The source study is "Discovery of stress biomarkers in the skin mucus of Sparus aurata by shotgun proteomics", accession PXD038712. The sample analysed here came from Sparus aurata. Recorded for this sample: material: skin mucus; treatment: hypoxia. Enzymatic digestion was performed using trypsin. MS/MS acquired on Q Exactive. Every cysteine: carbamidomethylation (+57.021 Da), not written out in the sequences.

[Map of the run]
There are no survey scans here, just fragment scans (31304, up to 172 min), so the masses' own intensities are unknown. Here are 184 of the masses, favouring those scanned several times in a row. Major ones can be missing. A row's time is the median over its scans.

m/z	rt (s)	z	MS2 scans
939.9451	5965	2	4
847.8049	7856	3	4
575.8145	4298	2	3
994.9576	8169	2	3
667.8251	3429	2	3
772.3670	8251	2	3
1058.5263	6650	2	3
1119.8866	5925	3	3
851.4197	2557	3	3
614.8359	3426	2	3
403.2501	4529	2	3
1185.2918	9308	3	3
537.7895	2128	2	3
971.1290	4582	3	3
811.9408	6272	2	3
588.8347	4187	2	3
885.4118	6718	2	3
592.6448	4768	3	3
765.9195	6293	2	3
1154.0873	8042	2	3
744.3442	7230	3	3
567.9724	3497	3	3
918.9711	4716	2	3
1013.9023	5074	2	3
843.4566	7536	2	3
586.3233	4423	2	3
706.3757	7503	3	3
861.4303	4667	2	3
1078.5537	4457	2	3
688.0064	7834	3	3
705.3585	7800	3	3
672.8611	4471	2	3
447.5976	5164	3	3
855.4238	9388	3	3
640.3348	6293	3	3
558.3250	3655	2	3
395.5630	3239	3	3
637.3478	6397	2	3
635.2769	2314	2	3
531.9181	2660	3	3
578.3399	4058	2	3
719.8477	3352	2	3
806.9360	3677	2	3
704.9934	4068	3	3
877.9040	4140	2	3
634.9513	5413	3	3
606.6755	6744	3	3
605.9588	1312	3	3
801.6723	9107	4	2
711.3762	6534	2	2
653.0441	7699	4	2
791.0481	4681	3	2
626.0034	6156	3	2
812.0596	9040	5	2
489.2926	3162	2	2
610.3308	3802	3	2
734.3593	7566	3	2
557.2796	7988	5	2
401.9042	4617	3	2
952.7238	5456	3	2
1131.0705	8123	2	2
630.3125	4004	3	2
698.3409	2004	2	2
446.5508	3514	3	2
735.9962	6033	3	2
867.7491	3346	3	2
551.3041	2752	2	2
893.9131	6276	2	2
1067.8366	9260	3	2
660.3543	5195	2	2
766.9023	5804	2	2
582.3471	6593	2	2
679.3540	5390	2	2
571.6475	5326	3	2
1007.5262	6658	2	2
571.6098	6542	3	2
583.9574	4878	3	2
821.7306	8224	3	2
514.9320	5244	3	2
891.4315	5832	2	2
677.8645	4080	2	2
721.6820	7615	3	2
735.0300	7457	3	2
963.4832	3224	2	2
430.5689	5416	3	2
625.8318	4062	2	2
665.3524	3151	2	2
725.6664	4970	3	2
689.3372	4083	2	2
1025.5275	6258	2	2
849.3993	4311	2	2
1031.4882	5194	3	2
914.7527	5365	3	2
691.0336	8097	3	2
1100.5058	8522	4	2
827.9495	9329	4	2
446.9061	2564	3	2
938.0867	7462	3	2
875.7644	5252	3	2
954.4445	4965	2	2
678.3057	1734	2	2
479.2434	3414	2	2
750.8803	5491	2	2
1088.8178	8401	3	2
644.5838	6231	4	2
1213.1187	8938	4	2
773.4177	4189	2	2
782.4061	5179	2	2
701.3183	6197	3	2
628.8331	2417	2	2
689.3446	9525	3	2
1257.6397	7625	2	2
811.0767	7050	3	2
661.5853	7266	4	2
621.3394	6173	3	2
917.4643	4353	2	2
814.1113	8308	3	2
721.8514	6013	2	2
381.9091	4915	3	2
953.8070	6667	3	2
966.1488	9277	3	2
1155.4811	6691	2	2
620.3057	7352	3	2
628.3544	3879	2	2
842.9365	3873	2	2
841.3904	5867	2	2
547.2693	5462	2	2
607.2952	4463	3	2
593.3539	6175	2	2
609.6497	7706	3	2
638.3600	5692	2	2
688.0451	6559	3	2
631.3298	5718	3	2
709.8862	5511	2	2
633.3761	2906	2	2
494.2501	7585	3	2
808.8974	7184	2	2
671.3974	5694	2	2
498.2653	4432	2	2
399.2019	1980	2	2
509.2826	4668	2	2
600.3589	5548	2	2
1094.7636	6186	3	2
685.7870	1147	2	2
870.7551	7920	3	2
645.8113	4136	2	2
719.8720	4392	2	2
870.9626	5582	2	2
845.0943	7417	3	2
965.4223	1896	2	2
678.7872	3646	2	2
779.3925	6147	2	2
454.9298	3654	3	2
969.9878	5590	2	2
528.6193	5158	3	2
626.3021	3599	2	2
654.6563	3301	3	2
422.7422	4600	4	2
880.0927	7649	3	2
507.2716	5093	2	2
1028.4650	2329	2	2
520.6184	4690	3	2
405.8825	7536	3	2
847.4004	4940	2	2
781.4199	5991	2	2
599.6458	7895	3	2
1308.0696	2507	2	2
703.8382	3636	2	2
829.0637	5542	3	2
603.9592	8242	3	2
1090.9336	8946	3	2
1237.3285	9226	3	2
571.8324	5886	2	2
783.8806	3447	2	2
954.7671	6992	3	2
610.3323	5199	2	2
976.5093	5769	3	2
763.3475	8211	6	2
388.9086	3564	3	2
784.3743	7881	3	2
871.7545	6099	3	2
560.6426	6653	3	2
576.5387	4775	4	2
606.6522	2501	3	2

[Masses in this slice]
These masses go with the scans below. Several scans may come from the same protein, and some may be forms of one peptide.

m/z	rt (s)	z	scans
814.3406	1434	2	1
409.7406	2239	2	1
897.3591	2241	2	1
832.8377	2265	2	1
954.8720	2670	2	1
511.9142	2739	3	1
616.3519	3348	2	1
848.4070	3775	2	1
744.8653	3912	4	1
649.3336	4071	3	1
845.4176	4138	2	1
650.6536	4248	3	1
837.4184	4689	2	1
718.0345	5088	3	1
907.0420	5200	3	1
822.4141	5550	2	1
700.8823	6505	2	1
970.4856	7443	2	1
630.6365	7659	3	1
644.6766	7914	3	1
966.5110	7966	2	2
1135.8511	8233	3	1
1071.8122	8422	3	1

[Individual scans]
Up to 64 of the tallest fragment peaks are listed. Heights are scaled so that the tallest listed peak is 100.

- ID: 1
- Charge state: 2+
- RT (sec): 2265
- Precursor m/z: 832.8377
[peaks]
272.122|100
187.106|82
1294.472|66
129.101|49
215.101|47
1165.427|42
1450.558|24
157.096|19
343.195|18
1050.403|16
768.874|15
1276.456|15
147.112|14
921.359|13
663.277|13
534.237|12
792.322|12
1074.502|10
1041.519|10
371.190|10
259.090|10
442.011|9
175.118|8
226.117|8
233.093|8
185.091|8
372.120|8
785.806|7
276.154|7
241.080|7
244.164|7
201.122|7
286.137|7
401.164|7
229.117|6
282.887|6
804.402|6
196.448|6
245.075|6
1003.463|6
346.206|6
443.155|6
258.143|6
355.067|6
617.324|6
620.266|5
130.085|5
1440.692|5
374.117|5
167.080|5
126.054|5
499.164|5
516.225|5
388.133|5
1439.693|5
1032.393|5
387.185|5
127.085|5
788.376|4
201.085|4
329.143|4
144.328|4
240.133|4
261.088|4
Rank 1: DVGVEDEEEEEEEK (0.99)
Protein: Caveolae associated protein 2a (CAVIN2, A0A671W2Q9)
Annotation: y1-H2O (129.101); y1-NH3 (130.085); y1 (147.112); int. VG (157.096); a2 (187.106); int. VE-CO (201.122); b2 (215.101); int. VE (229.117); int. EE-H2O (241.080); int. ED (245.075); y2-H2O (258.143); int. EE (259.090); b3 (272.122); y2 (276.154); int. GVE (286.137); a4 (343.195); b4 (371.190); int. EDE (374.117); y3-H2O (387.185); int. EEE (388.133); int. GVED (401.164); y4-H2O (516.225); y4 (534.237); y5 (663.277); y6 (792.322); y7 (921.359); y8-H2O (1032.393); y8 (1050.403); y9 (1165.427); y10-H2O (1276.456); y10 (1294.472); y12 (1450.558)

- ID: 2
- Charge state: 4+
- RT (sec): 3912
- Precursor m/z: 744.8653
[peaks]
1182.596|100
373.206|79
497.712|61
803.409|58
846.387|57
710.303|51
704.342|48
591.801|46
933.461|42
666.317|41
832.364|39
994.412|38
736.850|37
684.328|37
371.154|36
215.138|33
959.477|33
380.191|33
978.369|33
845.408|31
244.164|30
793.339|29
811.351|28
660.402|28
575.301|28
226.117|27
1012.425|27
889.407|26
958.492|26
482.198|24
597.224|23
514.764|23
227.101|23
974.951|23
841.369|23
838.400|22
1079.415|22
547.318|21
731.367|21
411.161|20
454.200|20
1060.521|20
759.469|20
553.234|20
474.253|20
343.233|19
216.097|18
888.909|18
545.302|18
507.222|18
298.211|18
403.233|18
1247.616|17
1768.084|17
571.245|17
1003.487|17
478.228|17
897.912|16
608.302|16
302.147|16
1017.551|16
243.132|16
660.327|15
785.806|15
Rank 1: DASHADLTNSVSGSTHTIPGPQVETTPEK (0.99)
Protein: Caveolae associated protein 2a (CAVIN2, A0A671W2Q9)
Annotation: int. LT (215.138); int. TN (216.097); int. PQ (226.117); int. PE (227.101); y3 (373.206); int. PGPQ (380.191); b4 (411.161); b9-H2O^2 (454.200); y4 (474.253); b5 (482.198); b10-H2O^2 (497.712); y9^2 (514.764); y5 (575.301); y11^2 (591.801); b6 (597.224); int. PGPQVE (608.302); y6 (704.342); b7 (710.303); b8-H2O (793.339); y7 (803.409); b8 (811.351); b17-H2O^2 (832.364); b17^2 (841.369); b18-H2O^2 (888.909); b18-H2O^2+i (889.407); b18^2 (897.912); y18^2 (933.461); b20^2 (974.951); b10-H2O (994.412); b10 (1012.425); y11 (1182.596)

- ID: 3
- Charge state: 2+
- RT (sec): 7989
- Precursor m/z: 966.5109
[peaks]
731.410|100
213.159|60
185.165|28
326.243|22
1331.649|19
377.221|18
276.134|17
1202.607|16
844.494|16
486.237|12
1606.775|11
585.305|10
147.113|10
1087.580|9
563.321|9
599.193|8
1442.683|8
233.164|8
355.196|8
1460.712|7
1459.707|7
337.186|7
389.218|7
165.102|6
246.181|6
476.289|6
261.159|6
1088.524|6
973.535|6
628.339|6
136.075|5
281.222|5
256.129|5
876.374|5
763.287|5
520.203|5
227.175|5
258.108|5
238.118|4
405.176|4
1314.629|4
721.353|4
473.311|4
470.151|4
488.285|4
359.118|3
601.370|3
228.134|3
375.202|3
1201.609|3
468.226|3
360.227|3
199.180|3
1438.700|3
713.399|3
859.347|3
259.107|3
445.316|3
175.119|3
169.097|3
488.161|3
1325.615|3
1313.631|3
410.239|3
Rank 1: VLIFQEDNEIPASVMVK (0.99)
Protein: Caveolae associated protein 2a (CAVIN2, A0A671W2Q9)
Annotation: y1 (147.113); int. PA (169.097); a2 (185.165); int. LI-CO (199.180); b2 (213.159); int. LI (227.175); int. IF-CO (233.164); int. PAS-H2O (238.118); y2 (246.181); int. PAS (256.129); int. QE (258.108); int. IF (261.159); int. FQ (276.134); b3 (326.243); int. PASV (355.196); int. EDN (359.118); y3 (377.221); int. IFQ (389.218); int. FQE (405.176); a4 (445.316); b4 (473.311); y4 (476.289); int. PASVM (486.237); int. EDNE (488.161); int. FQED (520.203); y5 (563.321); int. PASVMV (585.305); b5 (601.370); y13-H2O^2 (721.353); y7 (731.410); y8 (844.494); y9 (973.535); y10 (1087.580); b9 (1088.524); b10 (1201.609); y11 (1202.607); y12-H2O (1313.631); y12-NH3 (1314.629); y12 (1331.649); y13-NH3 (1442.683); y13 (1459.707); y13+i (1460.712); y14 (1606.775)

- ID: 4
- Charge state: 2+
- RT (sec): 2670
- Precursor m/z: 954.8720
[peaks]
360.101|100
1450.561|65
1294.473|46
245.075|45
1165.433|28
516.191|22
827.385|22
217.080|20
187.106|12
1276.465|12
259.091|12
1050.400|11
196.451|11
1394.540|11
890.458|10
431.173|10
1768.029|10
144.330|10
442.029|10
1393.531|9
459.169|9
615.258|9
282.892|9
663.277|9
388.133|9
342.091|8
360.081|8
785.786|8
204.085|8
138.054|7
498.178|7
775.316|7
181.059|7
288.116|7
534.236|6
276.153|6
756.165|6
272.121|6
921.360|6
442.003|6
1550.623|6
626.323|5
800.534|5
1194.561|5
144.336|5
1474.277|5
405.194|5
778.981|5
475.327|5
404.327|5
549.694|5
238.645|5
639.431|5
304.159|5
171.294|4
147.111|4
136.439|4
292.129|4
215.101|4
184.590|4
Compared with scan 1, this peptide measures about 244.07 Da heavier. The peaks in common include scan 1's y2, y4, y5, y7, y8, y9, y10 and y12. Moved by the same mass: scan 1's b2 to 459.169 (b4 here), b3 to 516.191 (b5 here), b4 to 615.258 (b6 here).
Rank 1: DEDVGVEDEEEEEEEK (0.99)
Protein: Caveolae associated protein 2a (CAVIN2, A0A671W2Q9)
Annotation: y1 (147.111); int. DV-CO (187.106); int. DV (215.101); a2 (217.080); b2 (245.075); int. EE (259.091); int. DVG (272.121); y2 (276.153); b3-H2O (342.091); b3 (360.101); int. EEE (388.133); y3 (405.194); a4 (431.173); b4 (459.169); b5-H2O (498.178); b5 (516.191); y4 (534.236); b6 (615.258); y5 (663.277); y13^2 (775.316); y7 (921.360); y8 (1050.400); y9 (1165.433); y10-H2O (1276.465); y10 (1294.473); y11 (1393.531); y11+i (1394.540); y12 (1450.561)

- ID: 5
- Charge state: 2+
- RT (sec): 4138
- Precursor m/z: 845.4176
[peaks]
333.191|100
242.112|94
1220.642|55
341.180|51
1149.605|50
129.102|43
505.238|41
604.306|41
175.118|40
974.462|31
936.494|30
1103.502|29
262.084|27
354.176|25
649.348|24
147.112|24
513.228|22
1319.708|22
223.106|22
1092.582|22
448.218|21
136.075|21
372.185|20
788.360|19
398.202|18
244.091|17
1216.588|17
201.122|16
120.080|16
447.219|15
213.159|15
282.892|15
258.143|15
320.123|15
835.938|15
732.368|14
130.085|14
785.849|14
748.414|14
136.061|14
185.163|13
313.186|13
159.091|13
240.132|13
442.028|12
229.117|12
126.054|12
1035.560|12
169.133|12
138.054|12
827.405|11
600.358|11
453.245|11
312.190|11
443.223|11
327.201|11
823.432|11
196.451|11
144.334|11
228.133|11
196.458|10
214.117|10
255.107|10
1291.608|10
Rank 1: LVNM[Oxidation]LESVQDNQQR (0.90)
Protein: Caveolae associated protein 2a (CAVIN2, A0A671W2Q9)
Annotation: y1 (175.118); a2 (185.163); b2 (213.159); b3 (327.201); y6 (788.360); y8 (974.462); y9 (1103.502); y10 (1216.588)
Probable co-eluting peptide: GGVSAVAGGVSTVGSTVASK (2+), giving y1 (147.112); b3 (214.117); b5 (372.185); y7 (649.348); y8 (748.414); y10 (936.494); y11 (1035.560); y12 (1092.582); y13 (1149.605); y14 (1220.642); y15 (1319.708)

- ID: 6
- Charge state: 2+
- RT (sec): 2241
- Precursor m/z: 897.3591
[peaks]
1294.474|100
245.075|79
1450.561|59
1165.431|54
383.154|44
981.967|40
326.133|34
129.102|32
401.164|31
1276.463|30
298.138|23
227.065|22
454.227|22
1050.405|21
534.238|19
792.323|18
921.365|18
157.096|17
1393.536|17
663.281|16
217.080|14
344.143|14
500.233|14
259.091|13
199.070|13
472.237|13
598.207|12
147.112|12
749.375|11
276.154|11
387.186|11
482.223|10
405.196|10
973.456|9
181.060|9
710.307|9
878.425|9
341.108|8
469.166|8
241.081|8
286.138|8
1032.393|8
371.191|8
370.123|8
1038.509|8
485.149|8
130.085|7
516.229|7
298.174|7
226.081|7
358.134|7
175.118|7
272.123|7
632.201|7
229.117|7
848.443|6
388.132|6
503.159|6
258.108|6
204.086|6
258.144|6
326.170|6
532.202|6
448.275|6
Compared with scan 4, the neutral mass is about 115.03 Da lighter. The peaks in common include scan 4's y4, y5, y7, y8, y9, y10, y11 and y12. Shifted by that mass: scan 4's b3 to 245.075 (b2 here), b4 to 344.143 (b3 here), b5 to 401.164 (b4 here), b6 to 500.233 (b5 here).
Rank 1: EDVGVEDEEEEEEEK (0.99)
Protein: Caveolae associated protein 2a (CAVIN2, A0A671W2Q9)
Annotation: y1-H2O (129.102); y1-NH3 (130.085); y1 (147.112); int. VG (157.096); a2 (217.080); b2-H2O (227.065); int. VE (229.117); int. EE-H2O (241.081); b2 (245.075); y2-H2O (258.144); int. EE (259.091); int. DVG (272.123); y2 (276.154); int. GVE (286.138); b3-H2O (326.133); b3 (344.143); int. EEE-H2O (370.123); int. DVGV (371.191); b4-H2O (383.154); y3-H2O (387.186); int. EEE (388.132); b4 (401.164); y3 (405.196); a5 (472.237); b5-H2O (482.223); b5 (500.233); int. EDEE (503.159); y4-H2O (516.229); y4 (534.238); y5 (663.281); y6 (792.323); y7 (921.365); y8-H2O (1032.393); y8 (1050.405); y9 (1165.431); y10-H2O (1276.463); y10 (1294.474); y11 (1393.536); y12 (1450.561)

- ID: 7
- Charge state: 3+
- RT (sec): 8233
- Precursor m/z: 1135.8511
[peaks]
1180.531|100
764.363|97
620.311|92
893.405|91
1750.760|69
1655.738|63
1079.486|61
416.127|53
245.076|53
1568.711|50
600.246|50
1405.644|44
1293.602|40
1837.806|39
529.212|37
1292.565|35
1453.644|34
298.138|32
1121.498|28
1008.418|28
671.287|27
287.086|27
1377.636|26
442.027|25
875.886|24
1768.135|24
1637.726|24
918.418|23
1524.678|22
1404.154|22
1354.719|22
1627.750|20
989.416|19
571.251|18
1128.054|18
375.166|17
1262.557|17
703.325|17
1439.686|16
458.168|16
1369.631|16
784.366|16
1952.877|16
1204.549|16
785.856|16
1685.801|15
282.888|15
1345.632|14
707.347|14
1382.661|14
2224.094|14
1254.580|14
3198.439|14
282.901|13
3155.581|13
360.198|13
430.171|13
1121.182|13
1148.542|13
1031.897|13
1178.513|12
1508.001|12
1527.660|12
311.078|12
Rank 1: FDNTNRMELGNLYSPEACLTWEGSPYQGR (0.99)
Protein: NTF2-related export protein (LOC115578888, A0A671U1T9)
Annotation: int. PEA (298.138); y3 (360.198); int. CLT (375.166); int. PEAC (458.168); int. PEACL (571.251); y5 (620.311); b12^2 (703.325); y6 (707.347); y7 (764.363); y15^2 (875.886); y8 (893.405); b8 (1008.418); y9 (1079.486); b9 (1121.498); b10 (1178.513); y10 (1180.531); b11 (1292.565); y11 (1293.602); b12 (1405.644); y12 (1453.644); y13 (1524.678); b13 (1568.711); a14 (1627.750); b14-H2O (1637.726); b14 (1655.738); y15 (1750.760); y16 (1837.806); b17 (1952.877)

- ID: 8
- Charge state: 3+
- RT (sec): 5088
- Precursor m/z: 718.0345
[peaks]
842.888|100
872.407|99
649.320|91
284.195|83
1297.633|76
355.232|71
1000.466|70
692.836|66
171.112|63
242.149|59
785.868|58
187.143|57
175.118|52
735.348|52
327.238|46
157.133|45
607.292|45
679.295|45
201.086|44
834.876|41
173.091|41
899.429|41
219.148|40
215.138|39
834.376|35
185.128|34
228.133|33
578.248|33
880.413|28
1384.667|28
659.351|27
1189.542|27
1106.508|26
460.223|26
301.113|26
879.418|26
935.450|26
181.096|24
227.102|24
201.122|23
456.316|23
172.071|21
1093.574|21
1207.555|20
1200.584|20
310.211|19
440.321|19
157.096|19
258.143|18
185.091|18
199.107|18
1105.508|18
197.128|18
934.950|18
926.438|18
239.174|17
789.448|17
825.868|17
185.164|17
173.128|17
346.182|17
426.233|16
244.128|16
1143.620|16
Rank 1: LGLAINGESPSIQHQFNGNR (0.99)
Protein: Caveolae associated protein 2a (CAVIN2, A0A671W2Q9)
Annotation: int. SP-CO (157.096); int. LA-CO (157.133); b2 (171.112); int. NG (172.071); int. SI-CO (173.128); y1 (175.118); int. SP (185.091); int. LA (185.128); int. SI (201.122); int. IN (228.133); int. IQ (242.149); b3 (284.195); int. NGE (301.113); a4 (327.238); y3 (346.182); b4 (355.232); int. PSIQ (426.233); y4 (460.223); y5 (607.292); y11^2 (649.320); y12^2 (692.836); y6 (735.348); y14^2 (785.868); y15-NH3^2 (834.376); y15-NH3^2+i (834.876); y15^2 (842.888); y7 (872.407); y16^2 (899.429); y17-NH3^2 (926.438); y17^2 (934.950); y17^2+i (935.450); y8 (1000.466); y10 (1200.584); y11 (1297.633); y12 (1384.667)

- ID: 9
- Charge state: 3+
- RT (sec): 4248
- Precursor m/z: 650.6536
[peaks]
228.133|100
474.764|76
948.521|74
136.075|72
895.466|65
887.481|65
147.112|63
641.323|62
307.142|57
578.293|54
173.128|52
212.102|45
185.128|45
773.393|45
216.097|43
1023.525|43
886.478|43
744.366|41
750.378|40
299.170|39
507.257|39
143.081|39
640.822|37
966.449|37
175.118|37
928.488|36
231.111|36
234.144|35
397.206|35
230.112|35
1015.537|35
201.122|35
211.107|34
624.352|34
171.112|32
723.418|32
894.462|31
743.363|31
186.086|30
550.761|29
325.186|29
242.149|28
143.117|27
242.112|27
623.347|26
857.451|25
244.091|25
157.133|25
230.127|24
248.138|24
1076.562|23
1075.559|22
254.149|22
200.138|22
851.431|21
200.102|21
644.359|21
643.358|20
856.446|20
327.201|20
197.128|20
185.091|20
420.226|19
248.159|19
Rank 1: AASLQGLSQQDTTAASLCK (0.90)
Protein: Chromosome 17 open reading frame 75 (C17orf75, A0A671X414)
Annotation: b2 (143.081); y1 (147.112); b3-H2O (212.102); b3 (230.112); int. LQG (299.170); y2 (307.142); b4-H2O (325.186); y3 (420.226); y4 (507.257); y5 (578.293); b7-H2O (623.347); y7 (750.378); y8 (851.431); b9 (856.446); y9 (966.449)

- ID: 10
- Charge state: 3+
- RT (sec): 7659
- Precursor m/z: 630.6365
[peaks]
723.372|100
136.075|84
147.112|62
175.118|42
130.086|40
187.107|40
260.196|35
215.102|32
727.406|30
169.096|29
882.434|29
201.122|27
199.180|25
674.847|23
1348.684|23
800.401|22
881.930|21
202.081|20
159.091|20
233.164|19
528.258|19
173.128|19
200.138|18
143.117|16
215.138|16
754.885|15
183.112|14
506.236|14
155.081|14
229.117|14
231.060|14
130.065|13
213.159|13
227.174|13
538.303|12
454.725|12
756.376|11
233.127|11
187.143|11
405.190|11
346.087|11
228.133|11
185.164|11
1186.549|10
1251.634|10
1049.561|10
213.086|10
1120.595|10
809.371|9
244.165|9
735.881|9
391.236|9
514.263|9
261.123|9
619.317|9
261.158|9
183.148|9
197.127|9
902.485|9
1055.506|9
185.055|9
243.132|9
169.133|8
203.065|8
Rank 1: VDDDPPMAFHQVFMLK (0.99)
Protein: NTF2-related export protein (LOC115578888, A0A671U1T9)
Annotation: y1-NH3 (130.086); y1 (147.112); a2 (187.107); b2 (215.102); y2 (260.196); int. DDD (346.087); y3 (391.236); y4 (538.303); y11^2 (674.847); y12^2 (723.372); y7 (902.485); y8 (1049.561); y9 (1120.595); y10 (1251.634); y11 (1348.684)

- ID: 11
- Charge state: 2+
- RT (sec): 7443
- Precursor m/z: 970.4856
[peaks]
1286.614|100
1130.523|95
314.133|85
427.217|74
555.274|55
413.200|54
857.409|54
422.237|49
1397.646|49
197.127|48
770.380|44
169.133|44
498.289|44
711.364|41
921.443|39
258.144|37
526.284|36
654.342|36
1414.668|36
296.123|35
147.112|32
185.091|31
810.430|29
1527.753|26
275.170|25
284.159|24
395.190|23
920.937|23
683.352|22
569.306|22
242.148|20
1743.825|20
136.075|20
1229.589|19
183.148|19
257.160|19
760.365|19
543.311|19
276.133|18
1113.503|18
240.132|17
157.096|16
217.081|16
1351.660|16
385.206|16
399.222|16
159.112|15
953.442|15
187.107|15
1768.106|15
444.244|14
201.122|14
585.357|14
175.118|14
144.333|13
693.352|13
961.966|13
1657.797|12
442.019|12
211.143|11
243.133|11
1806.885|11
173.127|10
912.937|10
Rank 1: VPSELQGVCLSSNFFQK (0.99)
Protein: Calpain 12 (capn12, A0A671VZW4)
Annotation: y1 (147.112); int. GV (157.096); a2 (169.133); int. LS-CO (173.127); int. PS (185.091); b2 (197.127); int. LS (201.122); int. SE (217.081); int. LQ (242.148); int. EL (243.133); y2-H2O (257.160); y2-NH3 (258.144); y2 (275.170); int. FQ (276.133); b3 (284.159); int. PSE-H2O (296.123); int. PSE (314.133); a4 (385.206); b4-H2O (395.190); b4 (413.200); y3 (422.237); int. PSEL (427.217); a5 (498.289); b5 (526.284); int. PSELQ (555.274); y4 (569.306); b6 (654.342); y5 (683.352); b7-H2O (693.352); b7 (711.364); y6 (770.380); b8 (810.430); y7 (857.409); y16^2 (920.937); y16^2+i (921.443); b9-NH3 (953.442); parent-NH3^2 (961.966); y9-NH3 (1113.503); y9 (1130.523); y10 (1229.589); y11 (1286.614); y12-NH3 (1397.646); y12 (1414.668); y13 (1527.753); y15 (1743.825)

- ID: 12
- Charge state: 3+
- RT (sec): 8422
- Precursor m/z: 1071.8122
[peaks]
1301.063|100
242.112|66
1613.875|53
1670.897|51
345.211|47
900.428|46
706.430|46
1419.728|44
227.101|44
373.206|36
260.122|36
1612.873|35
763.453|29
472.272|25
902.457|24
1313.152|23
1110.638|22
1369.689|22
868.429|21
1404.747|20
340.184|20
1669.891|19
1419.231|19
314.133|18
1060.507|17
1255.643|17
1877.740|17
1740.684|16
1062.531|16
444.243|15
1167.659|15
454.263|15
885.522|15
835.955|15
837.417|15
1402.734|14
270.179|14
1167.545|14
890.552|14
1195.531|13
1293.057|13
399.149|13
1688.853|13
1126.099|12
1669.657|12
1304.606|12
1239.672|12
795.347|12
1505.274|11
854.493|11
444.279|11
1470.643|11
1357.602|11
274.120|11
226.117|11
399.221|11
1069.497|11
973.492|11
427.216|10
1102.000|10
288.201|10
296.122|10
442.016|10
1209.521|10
Rank 1: VSSPEIPDADVLLHADCNEQEVMCEISR (0.90)
Protein: TAP binding protein like (tapbpl, A0A671WL64)
Annotation: y6 (795.347); y18^2 (1102.000); y22^2 (1301.063); y23^2 (1357.602); y25^2 (1470.643); y13 (1669.657); y14 (1740.684); y15 (1877.740)

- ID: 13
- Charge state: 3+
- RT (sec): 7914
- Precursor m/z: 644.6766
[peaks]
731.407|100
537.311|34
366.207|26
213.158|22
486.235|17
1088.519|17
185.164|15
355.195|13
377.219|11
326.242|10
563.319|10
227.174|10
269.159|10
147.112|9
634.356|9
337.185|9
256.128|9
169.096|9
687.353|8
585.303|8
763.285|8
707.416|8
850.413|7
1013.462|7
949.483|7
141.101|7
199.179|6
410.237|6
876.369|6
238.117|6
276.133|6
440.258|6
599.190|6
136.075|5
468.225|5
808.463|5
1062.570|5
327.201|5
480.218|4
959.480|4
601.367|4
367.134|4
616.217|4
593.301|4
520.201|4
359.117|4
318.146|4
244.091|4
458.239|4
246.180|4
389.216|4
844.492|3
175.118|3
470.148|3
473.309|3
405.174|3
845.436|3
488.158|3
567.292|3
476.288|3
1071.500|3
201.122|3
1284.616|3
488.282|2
Same neutral mass as scan 3, in a different charge state. Shared peaks include scan 3's b9, y1, y2, y3, y4, y5, y7 and y8.
Rank 1: VLIFQEDNEIPASVMVK (0.99)
Protein: Caveolae associated protein 2a (CAVIN2, A0A671W2Q9)
Annotation: int. PA-CO (141.101); y1 (147.112); int. PA (169.096); a2 (185.164); int. LI-CO (199.179); b2 (213.158); int. LI (227.174); int. PAS-H2O (238.117); int. NE (244.091); y2 (246.180); int. PAS (256.128); int. FQ (276.133); int. SVM (318.146); b3 (326.242); int. PASV (355.195); int. EDN (359.117); y7^2 (366.207); y3 (377.219); int. IFQ (389.216); int. FQE (405.174); b4 (473.309); y4 (476.288); int. PASVM (486.235); int. EDNE (488.158); int. FQED (520.201); y5 (563.319); int. PASVMV (585.303); b5 (601.367); y6 (634.356); y7 (731.407); y8 (844.492); b7 (845.436); b8 (959.480); b9-NH3 (1071.500); b9 (1088.519)
Probable co-eluting peptide: DNHLLGTFDLTGIPPAPR (3+), giving y1 (175.118); b3 (367.134); y4 (440.258); b4 (480.218); y5 (537.311); b5 (593.301); y7 (707.416); y8 (808.463); b9 (1013.462); b12 (1284.616)

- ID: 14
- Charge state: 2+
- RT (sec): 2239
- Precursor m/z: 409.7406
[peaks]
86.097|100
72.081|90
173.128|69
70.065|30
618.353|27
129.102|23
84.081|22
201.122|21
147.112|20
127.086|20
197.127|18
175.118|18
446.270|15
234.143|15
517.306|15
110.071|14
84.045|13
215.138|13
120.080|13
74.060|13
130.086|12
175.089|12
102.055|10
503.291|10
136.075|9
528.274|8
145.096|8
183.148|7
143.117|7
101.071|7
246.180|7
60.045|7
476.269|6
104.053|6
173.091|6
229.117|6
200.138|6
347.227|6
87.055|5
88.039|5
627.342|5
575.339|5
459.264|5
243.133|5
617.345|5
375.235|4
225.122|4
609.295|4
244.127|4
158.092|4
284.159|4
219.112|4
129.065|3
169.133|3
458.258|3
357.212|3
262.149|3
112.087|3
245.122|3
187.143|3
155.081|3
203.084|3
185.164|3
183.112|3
Rank 1: SLTAALSR (0.99)
Protein: Calpain 12 (capn12, A0A671VZW4)
Annotation: a1 (60.045); imm(T) (74.060); imm(L/I) (86.097); imm(R-NH3) (112.087); y1-NH3 (158.092); a2 (173.128); y1 (175.118); b2-H2O (183.112); b2 (201.122); int. TAA (244.127); y2-NH3 (245.122); y2 (262.149); b3-H2O (284.159); int. LTAA (357.212); y3 (375.235); y4 (446.270); y5 (517.306); y6 (618.353)

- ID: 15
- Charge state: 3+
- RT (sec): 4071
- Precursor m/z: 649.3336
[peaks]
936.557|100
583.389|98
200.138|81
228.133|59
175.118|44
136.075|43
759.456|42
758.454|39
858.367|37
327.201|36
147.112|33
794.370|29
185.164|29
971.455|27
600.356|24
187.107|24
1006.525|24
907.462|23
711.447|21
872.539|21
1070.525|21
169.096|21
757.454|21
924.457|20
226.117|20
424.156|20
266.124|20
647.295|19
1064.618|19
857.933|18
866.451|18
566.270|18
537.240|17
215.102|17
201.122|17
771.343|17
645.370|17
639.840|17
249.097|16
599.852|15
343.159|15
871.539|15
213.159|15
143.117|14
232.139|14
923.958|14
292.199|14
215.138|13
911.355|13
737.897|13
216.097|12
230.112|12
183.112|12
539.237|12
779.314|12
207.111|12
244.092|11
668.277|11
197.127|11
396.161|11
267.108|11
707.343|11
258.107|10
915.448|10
Rank 1: VDQESWHQPQQPVVLR (0.99)
Protein: Zinc finger ZZ-type and EF-hand domain containing 1 (ZZEF1, A0A671TZN4)
Annotation: y1 (175.118); a2 (187.107); b2 (215.102); y5^2 (292.199); b3 (343.159); int. SWHQ (539.237); y5 (583.389); y6 (711.447); y12^2 (737.897); y14-NH3^2 (857.933); y14^2 (866.451); y15-NH3^2 (915.448); y15^2 (923.958); y15^2+i (924.457); y8 (936.557); y9 (1064.618)

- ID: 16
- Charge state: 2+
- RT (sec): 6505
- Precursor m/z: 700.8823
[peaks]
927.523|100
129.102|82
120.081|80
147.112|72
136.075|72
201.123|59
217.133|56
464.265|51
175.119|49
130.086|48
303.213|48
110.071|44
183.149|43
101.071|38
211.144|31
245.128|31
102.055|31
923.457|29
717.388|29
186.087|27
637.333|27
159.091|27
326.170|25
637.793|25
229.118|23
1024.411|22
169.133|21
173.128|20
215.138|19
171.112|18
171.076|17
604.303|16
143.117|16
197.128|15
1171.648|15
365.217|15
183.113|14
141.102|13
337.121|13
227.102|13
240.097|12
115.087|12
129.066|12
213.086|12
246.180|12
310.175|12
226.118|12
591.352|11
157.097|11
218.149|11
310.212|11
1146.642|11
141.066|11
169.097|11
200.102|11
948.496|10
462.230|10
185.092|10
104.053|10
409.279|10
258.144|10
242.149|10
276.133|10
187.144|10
Rank 1: DLPFPIIADDKR picked at isotope +1 (0.85); another sequence or form (0.15)
Protein: Peroxiredoxin-6 (prdx6, A0A671V7L5)
Annotation: imm(F) (120.081); y1 (175.119); a2 (201.123); b2 (229.118); y2 (303.213); b3 (326.170); y8^2 (464.265); y5 (604.303); y6 (717.388); y8 (927.523); y10 (1171.648)

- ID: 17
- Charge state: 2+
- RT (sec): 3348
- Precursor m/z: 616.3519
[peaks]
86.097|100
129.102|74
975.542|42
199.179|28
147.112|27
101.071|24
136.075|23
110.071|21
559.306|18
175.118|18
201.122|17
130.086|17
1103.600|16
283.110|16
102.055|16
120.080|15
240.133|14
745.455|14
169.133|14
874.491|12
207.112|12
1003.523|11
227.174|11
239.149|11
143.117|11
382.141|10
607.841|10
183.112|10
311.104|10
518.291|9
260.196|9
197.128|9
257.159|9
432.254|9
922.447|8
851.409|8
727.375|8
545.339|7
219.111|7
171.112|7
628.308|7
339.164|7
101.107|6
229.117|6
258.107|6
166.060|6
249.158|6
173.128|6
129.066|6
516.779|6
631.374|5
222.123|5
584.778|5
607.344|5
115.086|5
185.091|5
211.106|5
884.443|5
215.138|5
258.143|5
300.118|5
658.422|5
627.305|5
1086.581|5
Rank 1: KQTESLLSGLR (0.99)
Protein: Calpain 12 (capn12, A0A671VZW4)
Annotation: imm(L/I) (86.097); imm(Q) (101.071); a1 (101.107); imm(E) (102.055); y1 (175.118); b2-H2O (239.149); b2-NH3 (240.133); b2 (257.159); int. LSG (258.143); y4 (432.254); y5 (545.339); parent-H2O^2 (607.344); parent-NH3^2 (607.841); y6 (658.422); y7 (745.455); y8 (874.491); y9 (975.542); y10-NH3 (1086.581); y10 (1103.600)

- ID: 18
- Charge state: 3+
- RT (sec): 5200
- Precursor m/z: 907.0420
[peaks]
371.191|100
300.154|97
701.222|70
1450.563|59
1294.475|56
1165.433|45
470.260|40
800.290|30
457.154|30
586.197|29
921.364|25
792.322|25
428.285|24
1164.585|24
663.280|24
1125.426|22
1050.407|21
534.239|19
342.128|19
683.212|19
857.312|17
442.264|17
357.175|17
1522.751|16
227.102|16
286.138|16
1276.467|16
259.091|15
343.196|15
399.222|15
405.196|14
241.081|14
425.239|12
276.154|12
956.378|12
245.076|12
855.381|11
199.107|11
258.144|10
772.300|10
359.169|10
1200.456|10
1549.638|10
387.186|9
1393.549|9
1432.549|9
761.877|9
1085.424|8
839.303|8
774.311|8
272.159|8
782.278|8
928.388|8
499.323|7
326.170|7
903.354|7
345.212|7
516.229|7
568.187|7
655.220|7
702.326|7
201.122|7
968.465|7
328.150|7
Relative to scan 4, this peptide measures about 810.37 Da heavier. Shared peaks include scan 4's y4, y5, y7, y8, y9, y10, y11 and y12.
Rank 1: ADLAVPEDDEDVGVEDEEEEEEEK (0.99)
Protein: Caveolae associated protein 2a (CAVIN2, A0A671W2Q9)
Annotation: int. PE-CO (199.107); int. PE (227.102); int. EE-H2O (241.081); int. ED (245.076); y2-H2O (258.144); int. EE (259.091); a3 (272.159); y2 (276.154); int. GVE (286.138); b3 (300.154); int. VPE (326.170); int. PED (342.128); a4 (343.196); b4 (371.191); y3-H2O (387.186); int. DLAV (399.222); y3 (405.196); a5 (442.264); int. PEDD (457.154); b5 (470.260); y4-H2O (516.229); y4 (534.239); int. PEDDE (586.197); y5 (663.280); int. PEDDED (701.222); y6-H2O (774.311); y6 (792.322); y7-H2O (903.354); y7 (921.364); y8 (1050.407); y19^2 (1125.426); y9 (1165.433); y10-H2O (1276.467); y10 (1294.475); y11 (1393.549); y12-H2O (1432.549); y12 (1450.563); y13 (1549.638)

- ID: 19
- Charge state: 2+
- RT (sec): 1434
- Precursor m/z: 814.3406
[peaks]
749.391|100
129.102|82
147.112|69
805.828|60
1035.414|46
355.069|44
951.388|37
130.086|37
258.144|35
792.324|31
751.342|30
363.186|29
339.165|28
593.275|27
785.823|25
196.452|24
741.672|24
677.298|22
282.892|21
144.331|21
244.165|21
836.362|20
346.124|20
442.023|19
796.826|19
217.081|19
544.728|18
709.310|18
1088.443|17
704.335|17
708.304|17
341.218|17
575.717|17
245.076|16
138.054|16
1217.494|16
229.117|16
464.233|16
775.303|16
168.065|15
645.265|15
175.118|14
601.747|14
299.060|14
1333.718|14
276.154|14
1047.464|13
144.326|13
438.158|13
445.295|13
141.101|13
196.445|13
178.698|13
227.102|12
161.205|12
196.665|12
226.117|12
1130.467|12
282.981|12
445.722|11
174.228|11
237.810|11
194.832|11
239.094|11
Rank 1: no reliable match

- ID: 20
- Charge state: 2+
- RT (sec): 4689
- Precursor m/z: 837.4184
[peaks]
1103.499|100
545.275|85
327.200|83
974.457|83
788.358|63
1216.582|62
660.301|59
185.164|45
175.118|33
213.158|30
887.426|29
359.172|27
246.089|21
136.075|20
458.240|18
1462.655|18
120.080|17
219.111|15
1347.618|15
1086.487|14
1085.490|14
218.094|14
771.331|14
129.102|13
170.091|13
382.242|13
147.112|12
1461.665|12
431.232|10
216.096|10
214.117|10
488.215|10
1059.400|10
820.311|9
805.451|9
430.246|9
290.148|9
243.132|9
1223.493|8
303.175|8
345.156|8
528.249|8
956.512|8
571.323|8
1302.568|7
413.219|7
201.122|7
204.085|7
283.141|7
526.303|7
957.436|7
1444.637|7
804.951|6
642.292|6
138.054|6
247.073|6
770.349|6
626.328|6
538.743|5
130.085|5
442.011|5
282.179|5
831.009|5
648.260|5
Against scan 5, this peptide measures about 16.00 Da lighter. Shared peaks include that scan's b2, b3, y1, y6, y8, y9 and y10.
Rank 1: LVNMLESVQDNQQR (0.99)
Protein: Caveolae associated protein 2a (CAVIN2, A0A671W2Q9)
Annotation: y1 (175.118); a2 (185.164); b2 (213.158); int. VN (214.117); int. NM-CO (218.094); int. LE (243.132); int. NM (246.089); y2 (303.175); b3 (327.200); int. VNM (345.156); int. NML (359.172); y3-H2O (413.219); a4 (430.246); y3 (431.232); b4 (458.240); int. NMLE (488.215); y4-NH3 (528.249); y4 (545.275); b5 (571.323); y5-H2O (642.292); y5 (660.301); y6-H2O (770.349); y6-NH3 (771.331); y6 (788.358); y7 (887.426); y8-NH3 (957.436); y8 (974.457); y9-H2O (1085.490); y9-H2O+i (1086.487); y9 (1103.499); y10 (1216.582); y11 (1347.618); y12-NH3 (1444.637); y12 (1461.665)

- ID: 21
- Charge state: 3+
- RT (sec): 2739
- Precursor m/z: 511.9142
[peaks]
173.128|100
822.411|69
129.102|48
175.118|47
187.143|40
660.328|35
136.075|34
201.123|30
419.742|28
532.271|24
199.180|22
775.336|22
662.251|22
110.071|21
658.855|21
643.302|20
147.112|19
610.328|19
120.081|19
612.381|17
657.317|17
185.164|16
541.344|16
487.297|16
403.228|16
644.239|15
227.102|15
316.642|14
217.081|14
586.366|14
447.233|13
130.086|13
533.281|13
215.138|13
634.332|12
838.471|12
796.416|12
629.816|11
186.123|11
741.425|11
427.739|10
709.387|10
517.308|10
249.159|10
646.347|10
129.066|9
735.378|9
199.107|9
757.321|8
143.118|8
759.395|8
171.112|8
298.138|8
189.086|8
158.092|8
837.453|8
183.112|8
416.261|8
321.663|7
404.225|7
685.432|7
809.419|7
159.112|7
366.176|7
Rank 1: EHHEELVQEIDR (0.99)
Protein: Connector enhancer of kinase suppressor of Ras 1 (cnksr1, A0A671VAN0)
Annotation: imm(H) (110.071); y1-NH3 (158.092); y1 (175.118); y5-H2O^2 (321.663); y3 (403.228); y7-H2O^2 (427.739); y4 (532.271); y5-NH3 (643.302); b5-H2O (644.239); y5 (660.328); b5 (662.251); b6-H2O (757.321); y6 (759.395); b6 (775.336)
Probable co-eluting peptide: TLPPGDHQVVAVAAR (3+), giving b2 (215.138); y4 (416.261); y5 (487.297); y6 (586.366); y7 (685.432)

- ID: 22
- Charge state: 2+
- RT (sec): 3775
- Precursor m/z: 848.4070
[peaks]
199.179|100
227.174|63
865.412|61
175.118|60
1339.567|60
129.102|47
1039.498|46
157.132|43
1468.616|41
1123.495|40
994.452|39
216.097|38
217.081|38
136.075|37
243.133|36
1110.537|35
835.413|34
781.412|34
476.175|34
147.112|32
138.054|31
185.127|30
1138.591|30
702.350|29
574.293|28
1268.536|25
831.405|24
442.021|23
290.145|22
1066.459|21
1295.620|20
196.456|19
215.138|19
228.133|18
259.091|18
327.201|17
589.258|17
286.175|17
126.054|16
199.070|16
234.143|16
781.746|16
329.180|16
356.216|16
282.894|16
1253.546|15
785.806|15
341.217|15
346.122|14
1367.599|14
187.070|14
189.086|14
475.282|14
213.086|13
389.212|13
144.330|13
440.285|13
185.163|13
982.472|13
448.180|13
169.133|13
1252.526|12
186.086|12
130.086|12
Rank 1: AITDGQAGFGSDTQLSK (0.90)
Protein: YTH domain-containing family protein (YTHDF3, A0A671TTC8)
Annotation: y1-H2O (129.102); y1-NH3 (130.086); y1 (147.112); a2 (157.132); b2 (185.127); y2 (234.143); b3 (286.175); y4 (475.282); y8 (835.413); y9 (982.472); y10 (1039.498); y11 (1110.537); y13 (1295.620)
Probable co-eluting peptide: ILESEEEYQNAVDR (2+), giving y1 (175.118); b2 (227.174); y2 (290.145); b3 (356.216); y3 (389.212); y5 (574.293); y6 (702.350); y7 (865.412); y8 (994.452); y9 (1123.495); y11 (1339.567); y12 (1468.616)

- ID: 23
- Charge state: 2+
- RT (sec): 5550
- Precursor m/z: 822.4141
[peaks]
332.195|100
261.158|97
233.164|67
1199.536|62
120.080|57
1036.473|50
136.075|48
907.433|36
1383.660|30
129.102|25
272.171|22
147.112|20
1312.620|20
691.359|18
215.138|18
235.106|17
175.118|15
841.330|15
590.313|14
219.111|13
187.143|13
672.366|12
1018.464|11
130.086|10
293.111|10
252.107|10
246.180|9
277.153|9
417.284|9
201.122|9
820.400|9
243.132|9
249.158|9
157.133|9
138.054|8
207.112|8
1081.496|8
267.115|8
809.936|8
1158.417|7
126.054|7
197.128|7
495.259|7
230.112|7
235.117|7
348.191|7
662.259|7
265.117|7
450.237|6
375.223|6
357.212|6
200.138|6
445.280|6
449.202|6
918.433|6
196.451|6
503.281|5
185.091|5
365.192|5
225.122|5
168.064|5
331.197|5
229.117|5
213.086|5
Rank 1: LFALYESETSQEVK (0.99)
Protein: Calpain 12 (capn12, A0A671VZW4)
Annotation: imm(F) (120.080); y1-H2O (129.102); y1-NH3 (130.086); imm(Y) (136.075); y1 (147.112); int. EV-CO (201.122); int. FA (219.111); int. EV (229.117); a2 (233.164); y2 (246.180); int. LY-CO (249.158); b2 (261.158); int. YE-CO (265.117); int. LY (277.153); int. YE (293.111); b3 (332.195); int. ALY (348.191); y3-H2O (357.212); y3 (375.223); a4 (417.284); b4 (445.280); int. FALY (495.259); y4 (503.281); y5 (590.313); y6 (691.359); y7 (820.400); y8 (907.433); y9-H2O (1018.464); y9 (1036.473); y10 (1199.536); y11 (1312.620); y12 (1383.660)

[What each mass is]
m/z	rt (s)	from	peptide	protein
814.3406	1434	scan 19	no label	-
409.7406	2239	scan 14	SLTAALSR	capn12
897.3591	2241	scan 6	EDVGVEDEEEEEEEK	CAVIN2
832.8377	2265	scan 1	DVGVEDEEEEEEEK	CAVIN2
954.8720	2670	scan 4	DEDVGVEDEEEEEEEK	CAVIN2
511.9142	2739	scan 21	EHHEELVQEIDR	cnksr1
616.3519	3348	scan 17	KQTESLLSGLR	capn12
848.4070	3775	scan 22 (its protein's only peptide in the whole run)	AITDGQAGFGSDTQLSK	YTHDF3 (rests on one peptide)
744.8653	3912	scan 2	DASHADLTNSVSGSTHTIPGPQVETTPEK	CAVIN2
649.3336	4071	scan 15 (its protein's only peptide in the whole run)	VDQESWHQPQQPVVLR	ZZEF1 (rests on one peptide)
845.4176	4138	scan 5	LVNM[Oxidation]LESVQDNQQR	CAVIN2
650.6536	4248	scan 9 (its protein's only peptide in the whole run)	AASLQGLSQQDTTAASLCK	C17orf75 (rests on one peptide)
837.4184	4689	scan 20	LVNMLESVQDNQQR	CAVIN2
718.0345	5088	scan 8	LGLAINGESPSIQHQFNGNR	CAVIN2
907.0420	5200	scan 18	ADLAVPEDDEDVGVEDEEEEEEEK	CAVIN2
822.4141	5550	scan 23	LFALYESETSQEVK	capn12
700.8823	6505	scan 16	DLPFPIIADDKR picked at isotope +1	prdx6
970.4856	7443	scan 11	VPSELQGVCLSSNFFQK	capn12
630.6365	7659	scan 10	VDDDPPMAFHQVFMLK	NTF2-related export protein (A0A671U1T9)
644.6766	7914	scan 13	VLIFQEDNEIPASVMVK	CAVIN2
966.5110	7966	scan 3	VLIFQEDNEIPASVMVK	CAVIN2
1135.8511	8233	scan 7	FDNTNRMELGNLYSPEACLTWEGSPYQGR	NTF2-related export protein (A0A671U1T9)
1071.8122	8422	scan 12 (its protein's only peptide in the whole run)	VSSPEIPDADVLLHADCNEQEVMCEISR	tapbpl (rests on one peptide)

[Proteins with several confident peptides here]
- Scans 1, 2, 3, 4, 5, 6, 8, 13, 18 and 20: 8 peptides of Caveolae associated protein 2a (CAVIN2, A0A671W2Q9). These scans cover residues 4-32, 90-103, 182-198 and 403-446 of its 503 residues.
- Scans 7 and 10: 2 peptides of NTF2-related export protein (LOC115578888, A0A671U1T9). These scans cover residues 23-51 and 93-108 of its 130 residues.
- Scans 11, 14, 17 and 23: 4 peptides of Calpain 12 (capn12, A0A671VZW4). These scans cover residues 226-233, 476-492, 629-639 and 706-719 of its 733 residues.